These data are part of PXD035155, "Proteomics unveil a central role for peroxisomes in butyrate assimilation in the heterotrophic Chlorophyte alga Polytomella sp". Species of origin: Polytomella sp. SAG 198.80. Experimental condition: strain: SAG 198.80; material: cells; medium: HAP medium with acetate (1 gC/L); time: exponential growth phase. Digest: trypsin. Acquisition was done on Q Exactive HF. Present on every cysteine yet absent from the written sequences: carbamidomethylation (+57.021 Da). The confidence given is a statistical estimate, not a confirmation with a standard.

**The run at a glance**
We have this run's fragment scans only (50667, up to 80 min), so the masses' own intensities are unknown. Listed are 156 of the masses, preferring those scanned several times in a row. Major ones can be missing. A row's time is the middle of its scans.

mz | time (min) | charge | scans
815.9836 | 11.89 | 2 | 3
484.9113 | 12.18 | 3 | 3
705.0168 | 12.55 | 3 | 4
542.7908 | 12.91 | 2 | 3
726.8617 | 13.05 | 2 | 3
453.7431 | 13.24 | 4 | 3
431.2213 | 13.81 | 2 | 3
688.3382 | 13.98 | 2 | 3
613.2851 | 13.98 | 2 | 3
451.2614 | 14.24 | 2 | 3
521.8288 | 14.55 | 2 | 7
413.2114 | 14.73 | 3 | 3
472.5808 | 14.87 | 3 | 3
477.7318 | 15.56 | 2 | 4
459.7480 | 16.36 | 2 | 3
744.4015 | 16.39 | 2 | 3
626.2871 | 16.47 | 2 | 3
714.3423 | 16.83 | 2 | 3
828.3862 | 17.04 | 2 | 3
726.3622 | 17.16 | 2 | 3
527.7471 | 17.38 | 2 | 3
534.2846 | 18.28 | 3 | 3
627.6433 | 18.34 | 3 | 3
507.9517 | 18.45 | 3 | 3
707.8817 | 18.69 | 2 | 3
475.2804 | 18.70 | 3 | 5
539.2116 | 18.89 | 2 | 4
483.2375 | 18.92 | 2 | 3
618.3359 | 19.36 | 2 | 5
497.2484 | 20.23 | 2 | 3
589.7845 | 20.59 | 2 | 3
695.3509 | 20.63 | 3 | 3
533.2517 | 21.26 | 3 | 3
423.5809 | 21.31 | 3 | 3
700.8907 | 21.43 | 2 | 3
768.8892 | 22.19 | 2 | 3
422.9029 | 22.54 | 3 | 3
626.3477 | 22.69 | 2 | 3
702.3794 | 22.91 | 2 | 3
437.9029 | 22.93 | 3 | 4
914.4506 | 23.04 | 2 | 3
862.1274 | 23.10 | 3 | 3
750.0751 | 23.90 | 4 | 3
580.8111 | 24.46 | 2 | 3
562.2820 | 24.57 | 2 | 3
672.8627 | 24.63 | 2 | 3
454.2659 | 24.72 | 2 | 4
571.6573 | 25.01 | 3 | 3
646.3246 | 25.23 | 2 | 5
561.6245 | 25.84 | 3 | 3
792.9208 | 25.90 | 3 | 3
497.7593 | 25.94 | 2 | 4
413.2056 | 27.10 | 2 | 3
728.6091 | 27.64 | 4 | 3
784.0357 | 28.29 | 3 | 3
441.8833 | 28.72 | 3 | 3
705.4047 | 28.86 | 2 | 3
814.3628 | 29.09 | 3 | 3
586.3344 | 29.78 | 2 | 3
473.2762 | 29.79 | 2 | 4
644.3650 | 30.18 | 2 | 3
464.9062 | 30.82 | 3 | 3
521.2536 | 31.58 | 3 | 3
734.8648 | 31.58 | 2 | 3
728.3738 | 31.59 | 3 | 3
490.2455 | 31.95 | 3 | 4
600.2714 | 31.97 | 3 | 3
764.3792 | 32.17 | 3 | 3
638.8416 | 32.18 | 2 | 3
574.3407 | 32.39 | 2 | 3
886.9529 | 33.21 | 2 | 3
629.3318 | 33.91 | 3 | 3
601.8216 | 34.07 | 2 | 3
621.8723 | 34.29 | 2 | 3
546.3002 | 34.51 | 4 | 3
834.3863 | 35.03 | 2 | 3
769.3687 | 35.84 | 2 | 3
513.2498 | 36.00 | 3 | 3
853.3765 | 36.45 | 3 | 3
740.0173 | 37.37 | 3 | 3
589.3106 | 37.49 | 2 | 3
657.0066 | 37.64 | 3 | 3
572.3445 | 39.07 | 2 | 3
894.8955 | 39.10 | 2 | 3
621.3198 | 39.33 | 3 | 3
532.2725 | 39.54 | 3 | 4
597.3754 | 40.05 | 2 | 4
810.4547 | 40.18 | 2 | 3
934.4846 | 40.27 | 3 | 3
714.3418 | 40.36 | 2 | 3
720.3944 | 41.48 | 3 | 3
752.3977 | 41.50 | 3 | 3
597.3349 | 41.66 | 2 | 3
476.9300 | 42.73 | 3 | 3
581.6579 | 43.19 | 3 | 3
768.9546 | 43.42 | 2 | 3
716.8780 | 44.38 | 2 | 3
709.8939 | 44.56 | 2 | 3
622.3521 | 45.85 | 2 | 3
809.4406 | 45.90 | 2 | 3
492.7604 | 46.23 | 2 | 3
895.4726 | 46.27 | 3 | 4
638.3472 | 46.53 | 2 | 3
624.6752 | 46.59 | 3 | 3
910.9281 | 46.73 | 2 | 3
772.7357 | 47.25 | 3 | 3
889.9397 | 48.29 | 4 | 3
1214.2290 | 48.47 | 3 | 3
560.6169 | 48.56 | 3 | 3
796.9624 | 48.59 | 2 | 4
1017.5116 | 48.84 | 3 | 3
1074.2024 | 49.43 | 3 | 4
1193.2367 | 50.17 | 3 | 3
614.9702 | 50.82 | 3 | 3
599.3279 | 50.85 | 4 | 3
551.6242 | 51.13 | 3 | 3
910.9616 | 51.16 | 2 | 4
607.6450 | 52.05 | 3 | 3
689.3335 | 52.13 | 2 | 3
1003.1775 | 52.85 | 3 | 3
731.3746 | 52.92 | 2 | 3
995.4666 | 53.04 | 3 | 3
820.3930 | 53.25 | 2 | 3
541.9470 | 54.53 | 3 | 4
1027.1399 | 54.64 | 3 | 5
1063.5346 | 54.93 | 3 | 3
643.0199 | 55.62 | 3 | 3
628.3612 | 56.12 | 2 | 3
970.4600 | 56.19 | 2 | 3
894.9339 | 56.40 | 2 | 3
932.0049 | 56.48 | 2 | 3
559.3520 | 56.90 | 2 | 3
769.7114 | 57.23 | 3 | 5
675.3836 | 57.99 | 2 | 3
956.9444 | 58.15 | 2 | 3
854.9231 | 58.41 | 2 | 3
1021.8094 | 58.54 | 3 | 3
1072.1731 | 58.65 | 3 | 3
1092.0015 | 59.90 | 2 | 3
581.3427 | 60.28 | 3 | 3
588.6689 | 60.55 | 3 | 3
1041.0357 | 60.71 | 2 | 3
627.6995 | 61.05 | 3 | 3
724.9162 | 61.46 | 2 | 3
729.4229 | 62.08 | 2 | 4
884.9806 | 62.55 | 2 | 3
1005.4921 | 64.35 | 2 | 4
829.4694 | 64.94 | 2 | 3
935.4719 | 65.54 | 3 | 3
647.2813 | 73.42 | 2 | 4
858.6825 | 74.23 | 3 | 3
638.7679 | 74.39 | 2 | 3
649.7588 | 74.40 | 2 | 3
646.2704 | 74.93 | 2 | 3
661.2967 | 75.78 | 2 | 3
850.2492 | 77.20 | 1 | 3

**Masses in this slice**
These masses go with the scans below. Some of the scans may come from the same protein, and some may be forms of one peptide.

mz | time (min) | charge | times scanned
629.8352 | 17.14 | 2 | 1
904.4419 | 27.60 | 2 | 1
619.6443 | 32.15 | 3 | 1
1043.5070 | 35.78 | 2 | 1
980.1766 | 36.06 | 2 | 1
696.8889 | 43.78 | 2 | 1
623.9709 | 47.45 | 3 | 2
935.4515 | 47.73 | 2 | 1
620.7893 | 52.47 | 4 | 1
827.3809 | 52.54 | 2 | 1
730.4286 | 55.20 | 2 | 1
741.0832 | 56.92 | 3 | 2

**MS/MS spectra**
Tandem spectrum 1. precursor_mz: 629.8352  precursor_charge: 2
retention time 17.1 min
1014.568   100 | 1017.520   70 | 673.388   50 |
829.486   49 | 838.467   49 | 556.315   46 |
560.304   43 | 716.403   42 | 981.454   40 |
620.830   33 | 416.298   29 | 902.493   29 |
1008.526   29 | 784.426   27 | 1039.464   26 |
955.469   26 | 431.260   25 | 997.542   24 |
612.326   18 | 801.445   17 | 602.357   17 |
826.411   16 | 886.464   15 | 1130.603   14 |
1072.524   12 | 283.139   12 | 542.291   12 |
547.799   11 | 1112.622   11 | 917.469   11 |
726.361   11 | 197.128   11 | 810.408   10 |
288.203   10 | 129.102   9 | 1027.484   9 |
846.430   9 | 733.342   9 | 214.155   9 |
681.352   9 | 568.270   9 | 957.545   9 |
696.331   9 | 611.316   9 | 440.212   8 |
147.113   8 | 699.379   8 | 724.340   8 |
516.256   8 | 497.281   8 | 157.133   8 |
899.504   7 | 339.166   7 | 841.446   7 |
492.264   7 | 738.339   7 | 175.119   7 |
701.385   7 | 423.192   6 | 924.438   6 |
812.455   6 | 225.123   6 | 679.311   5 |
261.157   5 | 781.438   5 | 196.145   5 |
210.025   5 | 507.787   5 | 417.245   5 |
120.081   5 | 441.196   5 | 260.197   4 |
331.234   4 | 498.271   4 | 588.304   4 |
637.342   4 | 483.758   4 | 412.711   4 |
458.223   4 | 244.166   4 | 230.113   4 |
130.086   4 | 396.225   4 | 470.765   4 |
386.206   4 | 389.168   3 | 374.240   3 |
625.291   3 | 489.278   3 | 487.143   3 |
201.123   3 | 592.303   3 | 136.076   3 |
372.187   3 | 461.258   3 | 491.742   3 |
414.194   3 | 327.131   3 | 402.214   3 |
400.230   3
Best candidate: QLDTQIEGGGLK - 99%
From: NAD-dependent epimerase/dehydratase domain-containing protein (PPAR00522_LOCUS17424, A0A7S0VEM3, Polytomella parva)
Fragment annotation: 147.113 [y1+], 260.197 [y2+], 374.240 [y4+], 431.260 [y5+], 560.304 [y6+], 673.388 [y7+], 801.445 [y8+], 902.493 [y9+], 1017.520 [y10+], 1130.603 [y11+], 458.223 [b4+], 129.102 [y1-H2O+], 130.086 [y1-NH3+], 542.291 [y6-H2O+], 784.426 [y8-NH3+], 225.123 [b2-NH3+], 339.166 [b3-H2O+], 440.212 [b4-H2O+], 441.196 [b4-NH3+], 568.270 [b5-H2O+], 681.352 [b6-H2O+], 924.438 [b9-H2O+], 981.454 [b10-H2O+], 214.155 [a2+], 620.830 [precursor-H2O++]

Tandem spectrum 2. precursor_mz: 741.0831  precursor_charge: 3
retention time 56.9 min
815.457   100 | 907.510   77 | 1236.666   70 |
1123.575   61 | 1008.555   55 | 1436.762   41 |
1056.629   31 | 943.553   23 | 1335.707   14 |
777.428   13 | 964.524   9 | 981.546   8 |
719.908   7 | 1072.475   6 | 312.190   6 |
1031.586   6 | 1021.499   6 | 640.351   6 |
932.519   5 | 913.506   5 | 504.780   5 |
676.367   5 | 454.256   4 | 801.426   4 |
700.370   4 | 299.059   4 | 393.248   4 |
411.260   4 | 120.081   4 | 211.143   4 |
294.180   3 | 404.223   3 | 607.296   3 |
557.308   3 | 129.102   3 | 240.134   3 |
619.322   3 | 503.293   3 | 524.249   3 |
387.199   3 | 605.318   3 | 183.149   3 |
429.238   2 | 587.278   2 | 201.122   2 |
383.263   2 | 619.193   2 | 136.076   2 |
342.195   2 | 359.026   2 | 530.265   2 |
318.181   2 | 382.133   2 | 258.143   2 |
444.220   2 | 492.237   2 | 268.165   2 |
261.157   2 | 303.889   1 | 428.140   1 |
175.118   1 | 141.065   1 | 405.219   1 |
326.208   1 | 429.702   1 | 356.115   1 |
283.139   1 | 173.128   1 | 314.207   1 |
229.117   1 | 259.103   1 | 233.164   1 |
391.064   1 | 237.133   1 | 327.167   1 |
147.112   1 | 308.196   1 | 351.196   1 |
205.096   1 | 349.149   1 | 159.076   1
Best candidate: GSLFGLPLTVIDTPGLHVAASR - 99%
From: AIG1-type G domain-containing protein (PPAR00522_LOCUS10147, A0A7S0V0E8, Polytomella parva)
Fragment annotation: 175.118 [y1+], 404.223 [y4+], 503.293 [y5+], 640.351 [y6+], 907.510 [y9+], 454.256 [y9++], 1008.555 [y10+], 504.780 [y10++], 1123.575 [y11+], 1236.666 [y12+], 1436.762 [y14+], 258.143 [b3+], 405.219 [b4+], 815.457 [y16-NH3++], 240.134 [b3-H2O+], 387.199 [b4-H2O+], 444.220 [b5-H2O+], 557.308 [b6-H2O+], 141.065 [int(AS-H2O)], 159.076 [int(AS)], 173.128 [int(SL-CO)], 183.149 [int(LP-CO)], 201.122 [int(SL)], 205.096 [int(FG)], 211.143 [int(LP)], 229.117 [int(ID)], 233.164 [int(LF-CO)], 237.133 [int(HV)], 261.157 [int(LF)], 268.165 [int(GLP)], 294.180 [int(PLT-H2O)], 312.190 [int(PLT)], 314.207 [int(LTV)], 318.181 [int(LFG)], 411.260 [int(PLTV)], 120.081 [Imm-F]

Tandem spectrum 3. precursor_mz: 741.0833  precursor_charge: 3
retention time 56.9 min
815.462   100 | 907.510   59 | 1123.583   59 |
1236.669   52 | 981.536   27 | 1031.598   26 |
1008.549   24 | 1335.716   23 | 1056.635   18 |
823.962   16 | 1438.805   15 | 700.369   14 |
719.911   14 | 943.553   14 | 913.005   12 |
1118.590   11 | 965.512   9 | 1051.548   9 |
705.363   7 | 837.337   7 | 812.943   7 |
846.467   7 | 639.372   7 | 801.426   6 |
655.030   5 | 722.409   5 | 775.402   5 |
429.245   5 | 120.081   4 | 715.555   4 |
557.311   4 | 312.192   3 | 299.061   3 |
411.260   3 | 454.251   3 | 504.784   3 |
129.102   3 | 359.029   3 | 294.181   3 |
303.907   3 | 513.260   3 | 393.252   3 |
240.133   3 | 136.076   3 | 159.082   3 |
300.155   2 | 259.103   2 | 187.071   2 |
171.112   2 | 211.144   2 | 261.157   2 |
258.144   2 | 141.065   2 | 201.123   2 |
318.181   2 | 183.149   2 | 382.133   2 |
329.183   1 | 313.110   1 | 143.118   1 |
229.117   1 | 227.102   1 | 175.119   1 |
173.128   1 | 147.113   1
Same precursor as scan 2 and at about the same time. Recurring here: scan 2's b3+, y1+, y9+, y10+, y10++, y11+ and y12+.
Best candidate: GSLFGLPLTVIDTPGLHVAASR - 90%
From: AIG1-type G domain-containing protein (PPAR00522_LOCUS10147, A0A7S0V0E8, Polytomella parva)
Fragment annotation: 175.119 [y1+], 907.510 [y9+], 1008.549 [y10+], 504.784 [y10++], 1123.583 [y11+], 1236.669 [y12+], 823.962 [y16++], 258.144 [b3+], 240.133 [b3-H2O+], 557.311 [b6-H2O+], 143.118 [int(GL-CO)], 171.112 [int(GL)], 173.128 [int(SL-CO)], 183.149 [int(LP-CO)], 201.123 [int(SL)], 211.144 [int(LP)], 229.117 [int(ID)], 261.157 [int(LF)], 294.181 [int(PLT-H2O)], 312.192 [int(PLT)], 318.181 [int(LFG)], 329.183 [int(VAAS)], 411.260 [int(PLTV)], 639.372 [int(PLTVID)], 120.081 [Imm-F]

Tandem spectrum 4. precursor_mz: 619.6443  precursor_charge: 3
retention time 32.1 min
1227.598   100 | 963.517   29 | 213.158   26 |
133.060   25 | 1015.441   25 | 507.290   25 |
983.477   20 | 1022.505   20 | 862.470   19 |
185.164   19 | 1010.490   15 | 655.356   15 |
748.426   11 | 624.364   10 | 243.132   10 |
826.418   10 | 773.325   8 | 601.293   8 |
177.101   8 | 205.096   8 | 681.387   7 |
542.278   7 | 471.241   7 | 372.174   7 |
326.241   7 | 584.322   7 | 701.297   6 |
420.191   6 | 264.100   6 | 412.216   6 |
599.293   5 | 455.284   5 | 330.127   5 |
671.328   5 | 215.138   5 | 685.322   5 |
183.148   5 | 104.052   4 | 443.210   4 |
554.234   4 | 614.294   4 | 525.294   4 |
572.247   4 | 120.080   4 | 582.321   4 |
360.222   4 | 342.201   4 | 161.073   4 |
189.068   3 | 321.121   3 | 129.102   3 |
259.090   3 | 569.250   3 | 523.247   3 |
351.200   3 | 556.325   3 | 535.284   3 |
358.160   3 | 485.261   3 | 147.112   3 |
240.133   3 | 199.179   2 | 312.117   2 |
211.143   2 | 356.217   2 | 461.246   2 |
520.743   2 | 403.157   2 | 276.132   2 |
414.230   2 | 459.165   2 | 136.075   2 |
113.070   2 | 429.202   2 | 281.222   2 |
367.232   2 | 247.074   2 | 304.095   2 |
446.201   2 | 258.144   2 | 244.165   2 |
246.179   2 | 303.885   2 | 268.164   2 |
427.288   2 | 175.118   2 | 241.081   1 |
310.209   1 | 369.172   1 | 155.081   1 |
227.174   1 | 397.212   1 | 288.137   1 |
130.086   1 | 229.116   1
Best candidate: no confident match

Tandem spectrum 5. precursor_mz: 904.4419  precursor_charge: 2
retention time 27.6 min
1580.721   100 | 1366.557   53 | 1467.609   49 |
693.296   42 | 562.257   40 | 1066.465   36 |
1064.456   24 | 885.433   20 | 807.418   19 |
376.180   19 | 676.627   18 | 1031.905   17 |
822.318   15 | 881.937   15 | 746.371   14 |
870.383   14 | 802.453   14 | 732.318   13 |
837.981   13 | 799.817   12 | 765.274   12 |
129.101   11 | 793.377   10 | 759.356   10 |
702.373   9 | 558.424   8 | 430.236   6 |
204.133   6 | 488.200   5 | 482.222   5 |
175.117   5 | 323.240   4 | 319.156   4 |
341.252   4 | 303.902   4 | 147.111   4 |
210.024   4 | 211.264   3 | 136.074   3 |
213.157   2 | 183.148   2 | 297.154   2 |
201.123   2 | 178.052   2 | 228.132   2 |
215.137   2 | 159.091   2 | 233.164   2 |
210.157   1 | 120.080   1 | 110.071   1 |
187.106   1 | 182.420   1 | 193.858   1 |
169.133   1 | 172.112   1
Best candidate: KVLTSTNELEMWGDGK - 99%
From: NAD-dependent epimerase/dehydratase domain-containing protein (PPAR00522_LOCUS17424, A0A7S0VEM3, Polytomella parva)
Fragment annotation: 147.111 [y1+], 204.133 [y2+], 319.156 [y3+], 376.180 [y4+], 562.257 [y5+], 693.296 [y6+], 1064.456 [y9+], 1366.557 [y12+], 1467.609 [y13+], 1580.721 [y14+], 341.252 [b3+], 129.101 [y1-H2O+], 187.106 [y2-NH3+], 210.157 [b2-H2O+], 323.240 [b3-H2O+], 159.091 [Imm-W]

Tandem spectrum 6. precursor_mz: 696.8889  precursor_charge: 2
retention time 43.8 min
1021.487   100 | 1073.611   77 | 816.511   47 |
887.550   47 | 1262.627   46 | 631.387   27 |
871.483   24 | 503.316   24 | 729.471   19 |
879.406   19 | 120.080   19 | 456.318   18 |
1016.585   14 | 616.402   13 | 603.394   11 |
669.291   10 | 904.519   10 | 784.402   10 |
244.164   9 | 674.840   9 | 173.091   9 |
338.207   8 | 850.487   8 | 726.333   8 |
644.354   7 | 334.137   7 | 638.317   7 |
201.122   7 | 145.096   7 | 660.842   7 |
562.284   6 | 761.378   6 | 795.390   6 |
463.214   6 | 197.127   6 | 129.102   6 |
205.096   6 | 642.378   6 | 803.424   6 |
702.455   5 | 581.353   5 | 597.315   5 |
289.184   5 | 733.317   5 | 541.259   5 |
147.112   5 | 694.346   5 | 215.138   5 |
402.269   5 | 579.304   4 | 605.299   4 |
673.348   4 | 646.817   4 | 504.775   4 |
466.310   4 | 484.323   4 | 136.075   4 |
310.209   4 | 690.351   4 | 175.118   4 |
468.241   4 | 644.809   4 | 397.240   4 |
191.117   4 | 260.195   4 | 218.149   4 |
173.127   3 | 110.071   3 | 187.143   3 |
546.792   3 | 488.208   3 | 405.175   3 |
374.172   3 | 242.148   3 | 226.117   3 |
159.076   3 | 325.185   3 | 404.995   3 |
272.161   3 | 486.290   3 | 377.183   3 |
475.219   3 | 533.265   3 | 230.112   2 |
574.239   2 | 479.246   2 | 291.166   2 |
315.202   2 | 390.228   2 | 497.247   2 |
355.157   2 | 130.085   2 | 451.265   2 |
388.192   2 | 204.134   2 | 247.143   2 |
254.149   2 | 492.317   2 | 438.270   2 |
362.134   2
Best candidate: TAFGEASLLTLAAK - 99%
From: AIG1-type G domain-containing protein (PPAR00522_LOCUS10147, A0A7S0V0E8, Polytomella parva)
Fragment annotation: 147.112 [y1+], 218.149 [y2+], 289.184 [y3+], 402.269 [y4+], 503.316 [y5+], 616.402 [y6+], 816.511 [y8+], 887.550 [y9+], 1016.585 [y10+], 1073.611 [y11+], 173.091 [b2+], 377.183 [b4+], 129.102 [y1-H2O+], 130.085 [y1-NH3+], 201.122 [y2-NH3+], 272.161 [y3-NH3+], 486.290 [y5-NH3+], 488.208 [b5-H2O+], 145.096 [a2+], 334.137 [int(FGE)], 405.175 [int(AFGE)], 120.080 [Imm-F]
Further peaks fit a co-eluting peptide: RIITFVSSIGNVINHDPETNEYLR [z=4] - 175.118 [y1+], 451.265 [y3+], 484.323 [b4+], 631.387 [b5+], 694.346 [y5+], 795.390 [y6+], 904.519 [b8+], 1021.487 [y8+]

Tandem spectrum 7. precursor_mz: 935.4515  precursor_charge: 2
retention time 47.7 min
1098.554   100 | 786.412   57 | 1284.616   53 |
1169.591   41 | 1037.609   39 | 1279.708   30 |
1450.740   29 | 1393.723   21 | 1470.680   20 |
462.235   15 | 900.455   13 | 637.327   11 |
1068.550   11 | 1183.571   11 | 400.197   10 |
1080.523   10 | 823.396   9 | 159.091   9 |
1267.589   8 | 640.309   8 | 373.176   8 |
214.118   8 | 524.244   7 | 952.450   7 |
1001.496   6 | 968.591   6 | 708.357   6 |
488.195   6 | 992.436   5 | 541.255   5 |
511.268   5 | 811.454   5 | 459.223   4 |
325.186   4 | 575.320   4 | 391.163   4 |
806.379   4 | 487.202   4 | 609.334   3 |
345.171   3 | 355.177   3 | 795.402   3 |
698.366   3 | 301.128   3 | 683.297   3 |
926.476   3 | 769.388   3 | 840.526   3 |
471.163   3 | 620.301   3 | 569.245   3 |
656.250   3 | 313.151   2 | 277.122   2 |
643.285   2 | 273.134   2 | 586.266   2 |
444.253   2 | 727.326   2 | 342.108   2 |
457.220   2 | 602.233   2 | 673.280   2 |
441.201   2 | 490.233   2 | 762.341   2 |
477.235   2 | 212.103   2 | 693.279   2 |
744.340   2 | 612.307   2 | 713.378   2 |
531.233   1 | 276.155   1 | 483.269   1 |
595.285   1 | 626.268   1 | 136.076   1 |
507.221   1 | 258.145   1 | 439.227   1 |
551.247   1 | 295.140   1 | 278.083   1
Best candidate: VNWWDAPTNPNIWEK - 99%
From: Uncharacterized protein (PPAR00522_LOCUS19260, A0A7S0VMZ5, Polytomella parva)
Fragment annotation: 276.155 [y2+], 462.235 [y3+], 575.320 [y4+], 786.412 [y6+], 900.455 [y7+], 1001.496 [y8+], 1098.554 [y9+], 1169.591 [y10+], 1284.616 [y11+], 214.118 [b2+], 400.197 [b3+], 258.145 [y2-H2O+], 769.388 [y6-NH3+], 1267.589 [y11-NH3+], 569.245 [b4-NH3+], 683.297 [b5-H2O+], 212.103 [int(NP)], 273.134 [int(NW-CO)], 295.140 [int(PTN-H2O)], 301.128 [int(NW)], 313.151 [int(PTN)], 325.186 [int(PNI)], 439.227 [int(NPNI)], 488.195 [int(WWD)], 511.268 [int(PNIW)], 524.244 [int(PTNPN)], 602.233 [int(NWWD)], 637.327 [int(PTNPNI)], 640.309 [int(PNIWE)], 159.091 [Imm-W]

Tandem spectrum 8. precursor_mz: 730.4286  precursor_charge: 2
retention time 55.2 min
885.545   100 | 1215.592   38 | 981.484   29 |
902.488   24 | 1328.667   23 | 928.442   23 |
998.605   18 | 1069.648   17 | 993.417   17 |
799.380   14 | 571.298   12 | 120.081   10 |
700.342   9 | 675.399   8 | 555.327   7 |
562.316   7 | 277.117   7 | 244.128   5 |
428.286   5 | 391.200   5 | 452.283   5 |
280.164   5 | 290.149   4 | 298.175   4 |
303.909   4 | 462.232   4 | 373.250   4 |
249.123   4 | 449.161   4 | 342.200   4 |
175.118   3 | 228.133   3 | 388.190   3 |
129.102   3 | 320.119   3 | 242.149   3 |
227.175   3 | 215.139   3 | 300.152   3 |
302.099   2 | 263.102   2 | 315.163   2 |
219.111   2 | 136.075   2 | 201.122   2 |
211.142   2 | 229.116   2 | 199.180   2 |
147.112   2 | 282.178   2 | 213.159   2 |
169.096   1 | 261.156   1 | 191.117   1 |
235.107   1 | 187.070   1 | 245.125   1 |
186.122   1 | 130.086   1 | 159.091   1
Best candidate: TAAFALPIIQSLSK - 99%
From: RNA helicase (PPAR00522_LOCUS17173, A0A7S0YMY8, Polytomella parva)
Fragment annotation: 147.112 [y1+], 562.316 [y5+], 675.399 [y6+], 885.545 [y8+], 1069.648 [y10+], 244.128 [b3+], 391.200 [b4+], 462.232 [b5+], 129.102 [y1-H2O+], 130.086 [y1-NH3+], 282.178 [int(ALP)], 290.149 [int(AAF)], 452.283 [int(PIIQ)], 120.081 [Imm-F]

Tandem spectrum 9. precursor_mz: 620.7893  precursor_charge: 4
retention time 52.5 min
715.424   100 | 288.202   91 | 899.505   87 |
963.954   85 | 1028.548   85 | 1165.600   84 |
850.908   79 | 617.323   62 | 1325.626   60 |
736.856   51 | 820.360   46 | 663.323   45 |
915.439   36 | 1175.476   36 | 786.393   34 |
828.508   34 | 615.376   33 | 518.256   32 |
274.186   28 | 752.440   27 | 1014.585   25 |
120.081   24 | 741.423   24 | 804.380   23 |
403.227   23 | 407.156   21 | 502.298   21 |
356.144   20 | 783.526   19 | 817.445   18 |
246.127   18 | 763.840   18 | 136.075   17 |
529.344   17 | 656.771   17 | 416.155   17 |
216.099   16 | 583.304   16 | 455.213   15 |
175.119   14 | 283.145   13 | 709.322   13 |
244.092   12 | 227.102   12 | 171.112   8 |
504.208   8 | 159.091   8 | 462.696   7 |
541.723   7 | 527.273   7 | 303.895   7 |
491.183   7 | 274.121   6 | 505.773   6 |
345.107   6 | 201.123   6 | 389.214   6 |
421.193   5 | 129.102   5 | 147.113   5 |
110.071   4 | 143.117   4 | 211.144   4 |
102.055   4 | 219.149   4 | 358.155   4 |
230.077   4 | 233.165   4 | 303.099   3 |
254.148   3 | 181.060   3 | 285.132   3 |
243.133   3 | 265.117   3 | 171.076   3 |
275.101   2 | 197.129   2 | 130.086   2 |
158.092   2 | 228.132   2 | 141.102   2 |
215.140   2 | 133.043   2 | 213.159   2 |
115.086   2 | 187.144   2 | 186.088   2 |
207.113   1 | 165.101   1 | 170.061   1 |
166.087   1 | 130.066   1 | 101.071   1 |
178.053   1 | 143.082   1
Best candidate: NEYFPEEVFCHEFHLVDLR - 99%
From: NAD-dependent epimerase/dehydratase domain-containing protein (PPAR00522_LOCUS17424, A0A7S0VEM3, Polytomella parva)
Fragment annotation: 175.119 [y1+], 288.202 [y2+], 403.227 [y3+], 502.298 [y4+], 615.376 [y5+], 752.440 [y6+], 899.505 [y7+], 1028.548 [y8+], 1165.600 [y9+], 583.304 [y9++], 389.214 [y9+++], 1325.626 [y10+], 663.323 [y10++], 736.856 [y11++], 786.393 [y12++], 850.908 [y13++], 915.439 [y14++], 963.954 [y15++], 244.092 [b2+], 407.156 [b3+], 158.092 [y1-NH3+], 505.773 [y8-H2O++], 216.099 [a2+], 213.159 [int(LV)], 227.102 [int(PE)], 285.132 [int(FH)], 356.144 [int(PEE)], 455.213 [int(PEEV)], 102.055 [Imm-E], 110.071 [Imm-H], 120.081 [Imm-F], 133.043 [Imm-C(cam)], 136.075 [Imm-Y]

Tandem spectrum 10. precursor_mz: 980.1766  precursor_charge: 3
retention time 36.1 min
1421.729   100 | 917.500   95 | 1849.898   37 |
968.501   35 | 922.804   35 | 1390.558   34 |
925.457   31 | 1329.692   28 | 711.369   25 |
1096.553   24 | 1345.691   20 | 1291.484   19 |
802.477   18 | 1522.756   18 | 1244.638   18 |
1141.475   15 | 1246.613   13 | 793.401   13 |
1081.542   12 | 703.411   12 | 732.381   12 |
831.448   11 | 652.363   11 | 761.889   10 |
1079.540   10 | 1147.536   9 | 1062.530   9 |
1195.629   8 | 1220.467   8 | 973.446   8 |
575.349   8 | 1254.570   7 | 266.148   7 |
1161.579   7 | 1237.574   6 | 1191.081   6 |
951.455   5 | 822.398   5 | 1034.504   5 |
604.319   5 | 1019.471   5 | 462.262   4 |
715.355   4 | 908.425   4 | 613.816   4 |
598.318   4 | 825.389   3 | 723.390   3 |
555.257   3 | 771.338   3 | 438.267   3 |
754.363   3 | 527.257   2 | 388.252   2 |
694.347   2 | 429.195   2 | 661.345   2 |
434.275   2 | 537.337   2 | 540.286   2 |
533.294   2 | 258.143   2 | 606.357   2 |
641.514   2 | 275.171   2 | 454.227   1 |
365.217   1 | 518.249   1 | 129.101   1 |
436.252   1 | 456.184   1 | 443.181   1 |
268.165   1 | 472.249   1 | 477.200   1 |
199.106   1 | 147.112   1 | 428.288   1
Best candidate: VAPPAPVLGAVDPTETPEVQHVQSEIQK selected as M+2 - 99%
From: AIG1-type G domain-containing protein (PPAR00522_LOCUS10147, A0A7S0V0E8, Polytomella parva)
Fragment annotation: 147.112 [y1+], 275.171 [y2+], 388.252 [y3+], 604.319 [y5+], 732.381 [y6+], 831.448 [y7+], 968.501 [y8+], 1096.553 [y9+], 1195.629 [y10+], 598.318 [y10++], 1421.729 [y12+], 711.369 [y12++], 1522.756 [y13+], 761.889 [y13++], 1849.898 [y16+], 925.457 [y16++], 922.804 [y26+++], 268.165 [b3+], 365.217 [b4+], 436.252 [b5+], 533.294 [b6+], 802.477 [b9+], 129.101 [y1-H2O+], 258.143 [y2-NH3+], 715.355 [y6-NH3+], 1079.540 [y9-NH3+], 540.286 [y9-NH3++], 199.106 [int(PT)], 266.148 [int(APP)], 429.195 [int(PTET)], 438.267 [int(PVLGA)], 454.227 [int(PEVQ)], 537.337 [int(PVLGAV)], 575.349 [int(PPAPVL)]

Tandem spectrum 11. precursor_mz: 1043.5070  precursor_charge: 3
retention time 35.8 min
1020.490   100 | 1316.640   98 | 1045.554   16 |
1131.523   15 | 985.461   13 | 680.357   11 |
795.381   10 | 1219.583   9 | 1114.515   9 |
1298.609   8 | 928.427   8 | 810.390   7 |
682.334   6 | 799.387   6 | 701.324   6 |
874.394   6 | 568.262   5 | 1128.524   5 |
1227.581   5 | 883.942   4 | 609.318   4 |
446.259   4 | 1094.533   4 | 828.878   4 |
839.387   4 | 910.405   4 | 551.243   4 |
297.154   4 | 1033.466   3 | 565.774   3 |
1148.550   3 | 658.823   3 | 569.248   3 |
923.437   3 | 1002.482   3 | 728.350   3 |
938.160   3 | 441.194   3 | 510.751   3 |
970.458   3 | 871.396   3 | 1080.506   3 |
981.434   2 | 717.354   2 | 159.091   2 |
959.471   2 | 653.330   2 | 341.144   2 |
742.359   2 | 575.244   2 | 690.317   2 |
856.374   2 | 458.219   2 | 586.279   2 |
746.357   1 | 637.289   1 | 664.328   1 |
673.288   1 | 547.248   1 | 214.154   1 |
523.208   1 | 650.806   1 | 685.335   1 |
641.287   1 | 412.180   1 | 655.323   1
Best candidate: QLDTQIEGGGLKEADAWPAQPQDAYGLEK - 90%
From: NAD-dependent epimerase/dehydratase domain-containing protein (PPAR00522_LOCUS17424, A0A7S0VEM3, Polytomella parva)
Fragment annotation: 446.259 [y4+], 609.318 [y5+], 680.357 [y6+], 795.381 [y7+], 923.437 [y8+], 1020.490 [y9+], 510.751 [y9++], 1148.550 [y10+], 1219.583 [y11+], 1316.640 [y12+], 658.823 [y12++], 458.219 [b4+], 586.279 [b5+], 1002.482 [y9-H2O+], 1131.523 [y10-NH3+], 565.774 [y10-H2O++], 441.194 [b4-NH3+], 568.262 [b5-H2O+], 569.248 [b5-NH3+], 682.334 [b6-NH3+], 810.390 [b7-H2O+], 1094.533 [b11-H2O+], 214.154 [a2+], 297.154 [int(PAQ)], 341.144 [int(PQD)], 412.180 [int(PQDA)], 575.244 [int(PQDAY)], 637.289 [int(PAQPQD)], 159.091 [Imm-W]

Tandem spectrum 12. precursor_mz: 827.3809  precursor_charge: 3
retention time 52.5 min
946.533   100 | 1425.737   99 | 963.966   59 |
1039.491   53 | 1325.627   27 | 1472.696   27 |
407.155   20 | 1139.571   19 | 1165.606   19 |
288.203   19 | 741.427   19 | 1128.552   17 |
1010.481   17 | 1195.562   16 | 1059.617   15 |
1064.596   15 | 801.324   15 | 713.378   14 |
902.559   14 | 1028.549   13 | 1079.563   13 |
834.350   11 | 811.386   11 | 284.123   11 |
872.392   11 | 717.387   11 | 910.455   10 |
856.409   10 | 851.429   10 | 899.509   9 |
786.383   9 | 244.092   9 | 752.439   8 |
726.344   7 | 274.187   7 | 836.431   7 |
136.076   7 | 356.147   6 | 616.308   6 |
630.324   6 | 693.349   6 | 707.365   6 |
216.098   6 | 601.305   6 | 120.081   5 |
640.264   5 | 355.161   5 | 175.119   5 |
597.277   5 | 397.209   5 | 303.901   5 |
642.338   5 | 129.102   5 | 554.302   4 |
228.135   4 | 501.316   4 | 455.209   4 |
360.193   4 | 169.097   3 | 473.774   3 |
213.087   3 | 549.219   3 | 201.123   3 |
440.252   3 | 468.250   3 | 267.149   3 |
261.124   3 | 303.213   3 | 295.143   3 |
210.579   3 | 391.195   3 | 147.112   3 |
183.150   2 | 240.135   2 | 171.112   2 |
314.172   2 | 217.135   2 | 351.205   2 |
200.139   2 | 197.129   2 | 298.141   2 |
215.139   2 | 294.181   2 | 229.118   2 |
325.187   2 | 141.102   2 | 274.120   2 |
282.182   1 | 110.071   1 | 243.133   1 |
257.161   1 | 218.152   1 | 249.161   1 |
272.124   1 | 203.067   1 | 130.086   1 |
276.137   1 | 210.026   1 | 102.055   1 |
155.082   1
The same neutral mass as scan 9, at another charge and at about the same time. The peaks in common include scan 9's y2+, y6+, y7+, y8+, y9+, y10+, y12++ and y15++.
Best candidate: NEYFPEEVFCHEFHLVDLR - 99%
From: NAD-dependent epimerase/dehydratase domain-containing protein (PPAR00522_LOCUS17424, A0A7S0VEM3, Polytomella parva)
Fragment annotation: 175.119 [y1+], 288.203 [y2+], 752.439 [y6+], 899.509 [y7+], 1028.549 [y8+], 1165.606 [y9+], 1325.627 [y10+], 1472.696 [y11+], 786.383 [y12++], 963.966 [y15++], 244.092 [b2+], 407.155 [b3+], 216.098 [a2+], 356.147 [int(PEE)], 455.209 [int(PEEV)], 102.055 [Imm-E], 110.071 [Imm-H], 120.081 [Imm-F], 136.076 [Imm-Y]

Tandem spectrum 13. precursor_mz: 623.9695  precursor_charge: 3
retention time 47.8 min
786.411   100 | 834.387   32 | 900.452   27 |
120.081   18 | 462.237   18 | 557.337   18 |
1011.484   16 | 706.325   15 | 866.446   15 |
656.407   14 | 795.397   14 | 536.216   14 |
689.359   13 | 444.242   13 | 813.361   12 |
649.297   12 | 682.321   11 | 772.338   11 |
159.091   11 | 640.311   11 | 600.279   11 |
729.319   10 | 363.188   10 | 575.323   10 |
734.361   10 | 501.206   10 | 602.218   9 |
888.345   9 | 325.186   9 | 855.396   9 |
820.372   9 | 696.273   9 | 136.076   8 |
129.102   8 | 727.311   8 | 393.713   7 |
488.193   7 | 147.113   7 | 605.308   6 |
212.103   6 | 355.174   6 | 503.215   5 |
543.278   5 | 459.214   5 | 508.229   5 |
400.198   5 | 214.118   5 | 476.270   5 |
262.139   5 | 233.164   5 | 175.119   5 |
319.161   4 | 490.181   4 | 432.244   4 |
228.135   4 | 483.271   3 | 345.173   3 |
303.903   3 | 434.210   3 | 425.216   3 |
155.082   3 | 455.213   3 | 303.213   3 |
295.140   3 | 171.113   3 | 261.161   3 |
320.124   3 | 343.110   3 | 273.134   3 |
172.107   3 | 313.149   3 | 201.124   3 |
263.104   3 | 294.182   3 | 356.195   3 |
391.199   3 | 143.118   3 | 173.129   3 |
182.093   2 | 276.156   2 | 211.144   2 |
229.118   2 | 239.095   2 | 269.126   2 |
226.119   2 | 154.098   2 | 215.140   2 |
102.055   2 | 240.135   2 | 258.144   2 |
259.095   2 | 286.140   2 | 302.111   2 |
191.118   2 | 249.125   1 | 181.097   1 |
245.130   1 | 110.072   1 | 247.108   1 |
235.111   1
Same neutral mass as scan 7, at another charge and at about the same time. Recurring here: scan 7's b2+, b3+, y2+, y3+, y4+, y6+ and y7+.
Best candidate: VNWWDAPTNPNIWEK - 99%
From: Uncharacterized protein (PPAR00522_LOCUS19260, A0A7S0VMZ5, Polytomella parva)
Fragment annotation: 147.113 [y1+], 276.156 [y2+], 462.237 [y3+], 575.323 [y4+], 689.359 [y5+], 786.411 [y6+], 393.713 [y6++], 900.452 [y7+], 214.118 [b2+], 400.198 [b3+], 772.338 [b6+], 129.102 [y1-H2O+], 258.144 [y2-H2O+], 820.372 [y13-NH3++], 295.140 [int(PTN-H2O)], 313.149 [int(PTN)], 325.186 [int(PNI)], 488.193 [int(WWD)], 640.311 [int(PNIWE)], 102.055 [Imm-E], 159.091 [Imm-W]

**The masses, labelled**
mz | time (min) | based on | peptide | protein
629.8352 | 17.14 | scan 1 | QLDTQIEGGGLK | NAD-dependent epimerase/dehydratase domain-containing protein (A0A7S0VEM3)
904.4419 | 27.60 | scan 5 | KVLTSTNELEMWGDGK | NAD-dependent epimerase/dehydratase domain-containing protein (A0A7S0VEM3)
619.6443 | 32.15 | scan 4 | unassigned | -
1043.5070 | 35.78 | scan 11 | QLDTQIEGGGLKEADAWPAQPQDAYGLEK | NAD-dependent epimerase/dehydratase domain-containing protein (A0A7S0VEM3)
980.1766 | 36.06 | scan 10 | VAPPAPVLGAVDPTETPEVQHVQSEIQK selected as M+2 | AIG1-type G domain-containing protein (A0A7S0V0E8)
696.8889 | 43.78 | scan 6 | TAFGEASLLTLAAK | AIG1-type G domain-containing protein (A0A7S0V0E8)
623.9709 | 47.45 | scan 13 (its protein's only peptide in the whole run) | VNWWDAPTNPNIWEK | Uncharacterized protein (A0A7S0VMZ5) (rests on one peptide)
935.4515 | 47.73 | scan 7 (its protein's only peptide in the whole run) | VNWWDAPTNPNIWEK | Uncharacterized protein (A0A7S0VMZ5) (rests on one peptide)
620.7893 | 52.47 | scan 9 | NEYFPEEVFCHEFHLVDLR | NAD-dependent epimerase/dehydratase domain-containing protein (A0A7S0VEM3)
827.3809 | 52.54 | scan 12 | NEYFPEEVFCHEFHLVDLR | NAD-dependent epimerase/dehydratase domain-containing protein (A0A7S0VEM3)
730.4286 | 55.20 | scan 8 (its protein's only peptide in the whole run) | TAAFALPIIQSLSK | RNA helicase (A0A7S0YMY8) (rests on one peptide)
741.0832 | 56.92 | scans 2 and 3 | GSLFGLPLTVIDTPGLHVAASR | AIG1-type G domain-containing protein (A0A7S0V0E8)

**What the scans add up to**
- Scans 1, 5, 9, 11 and 12: 4 peptides of NAD-dependent epimerase/dehydratase domain-containing protein (PPAR00522_LOCUS17424, A0A7S0VEM3, Polytomella parva). These scans cover residues 68-86, 158-186 and 233-248 of its 391 residues.
- Scans 2, 3, 6 and 10: 3 peptides of AIG1-type G domain-containing protein (PPAR00522_LOCUS10147, A0A7S0V0E8, Polytomella parva). These scans cover residues 335-362, 537-558 and 592-605 of its 656 residues.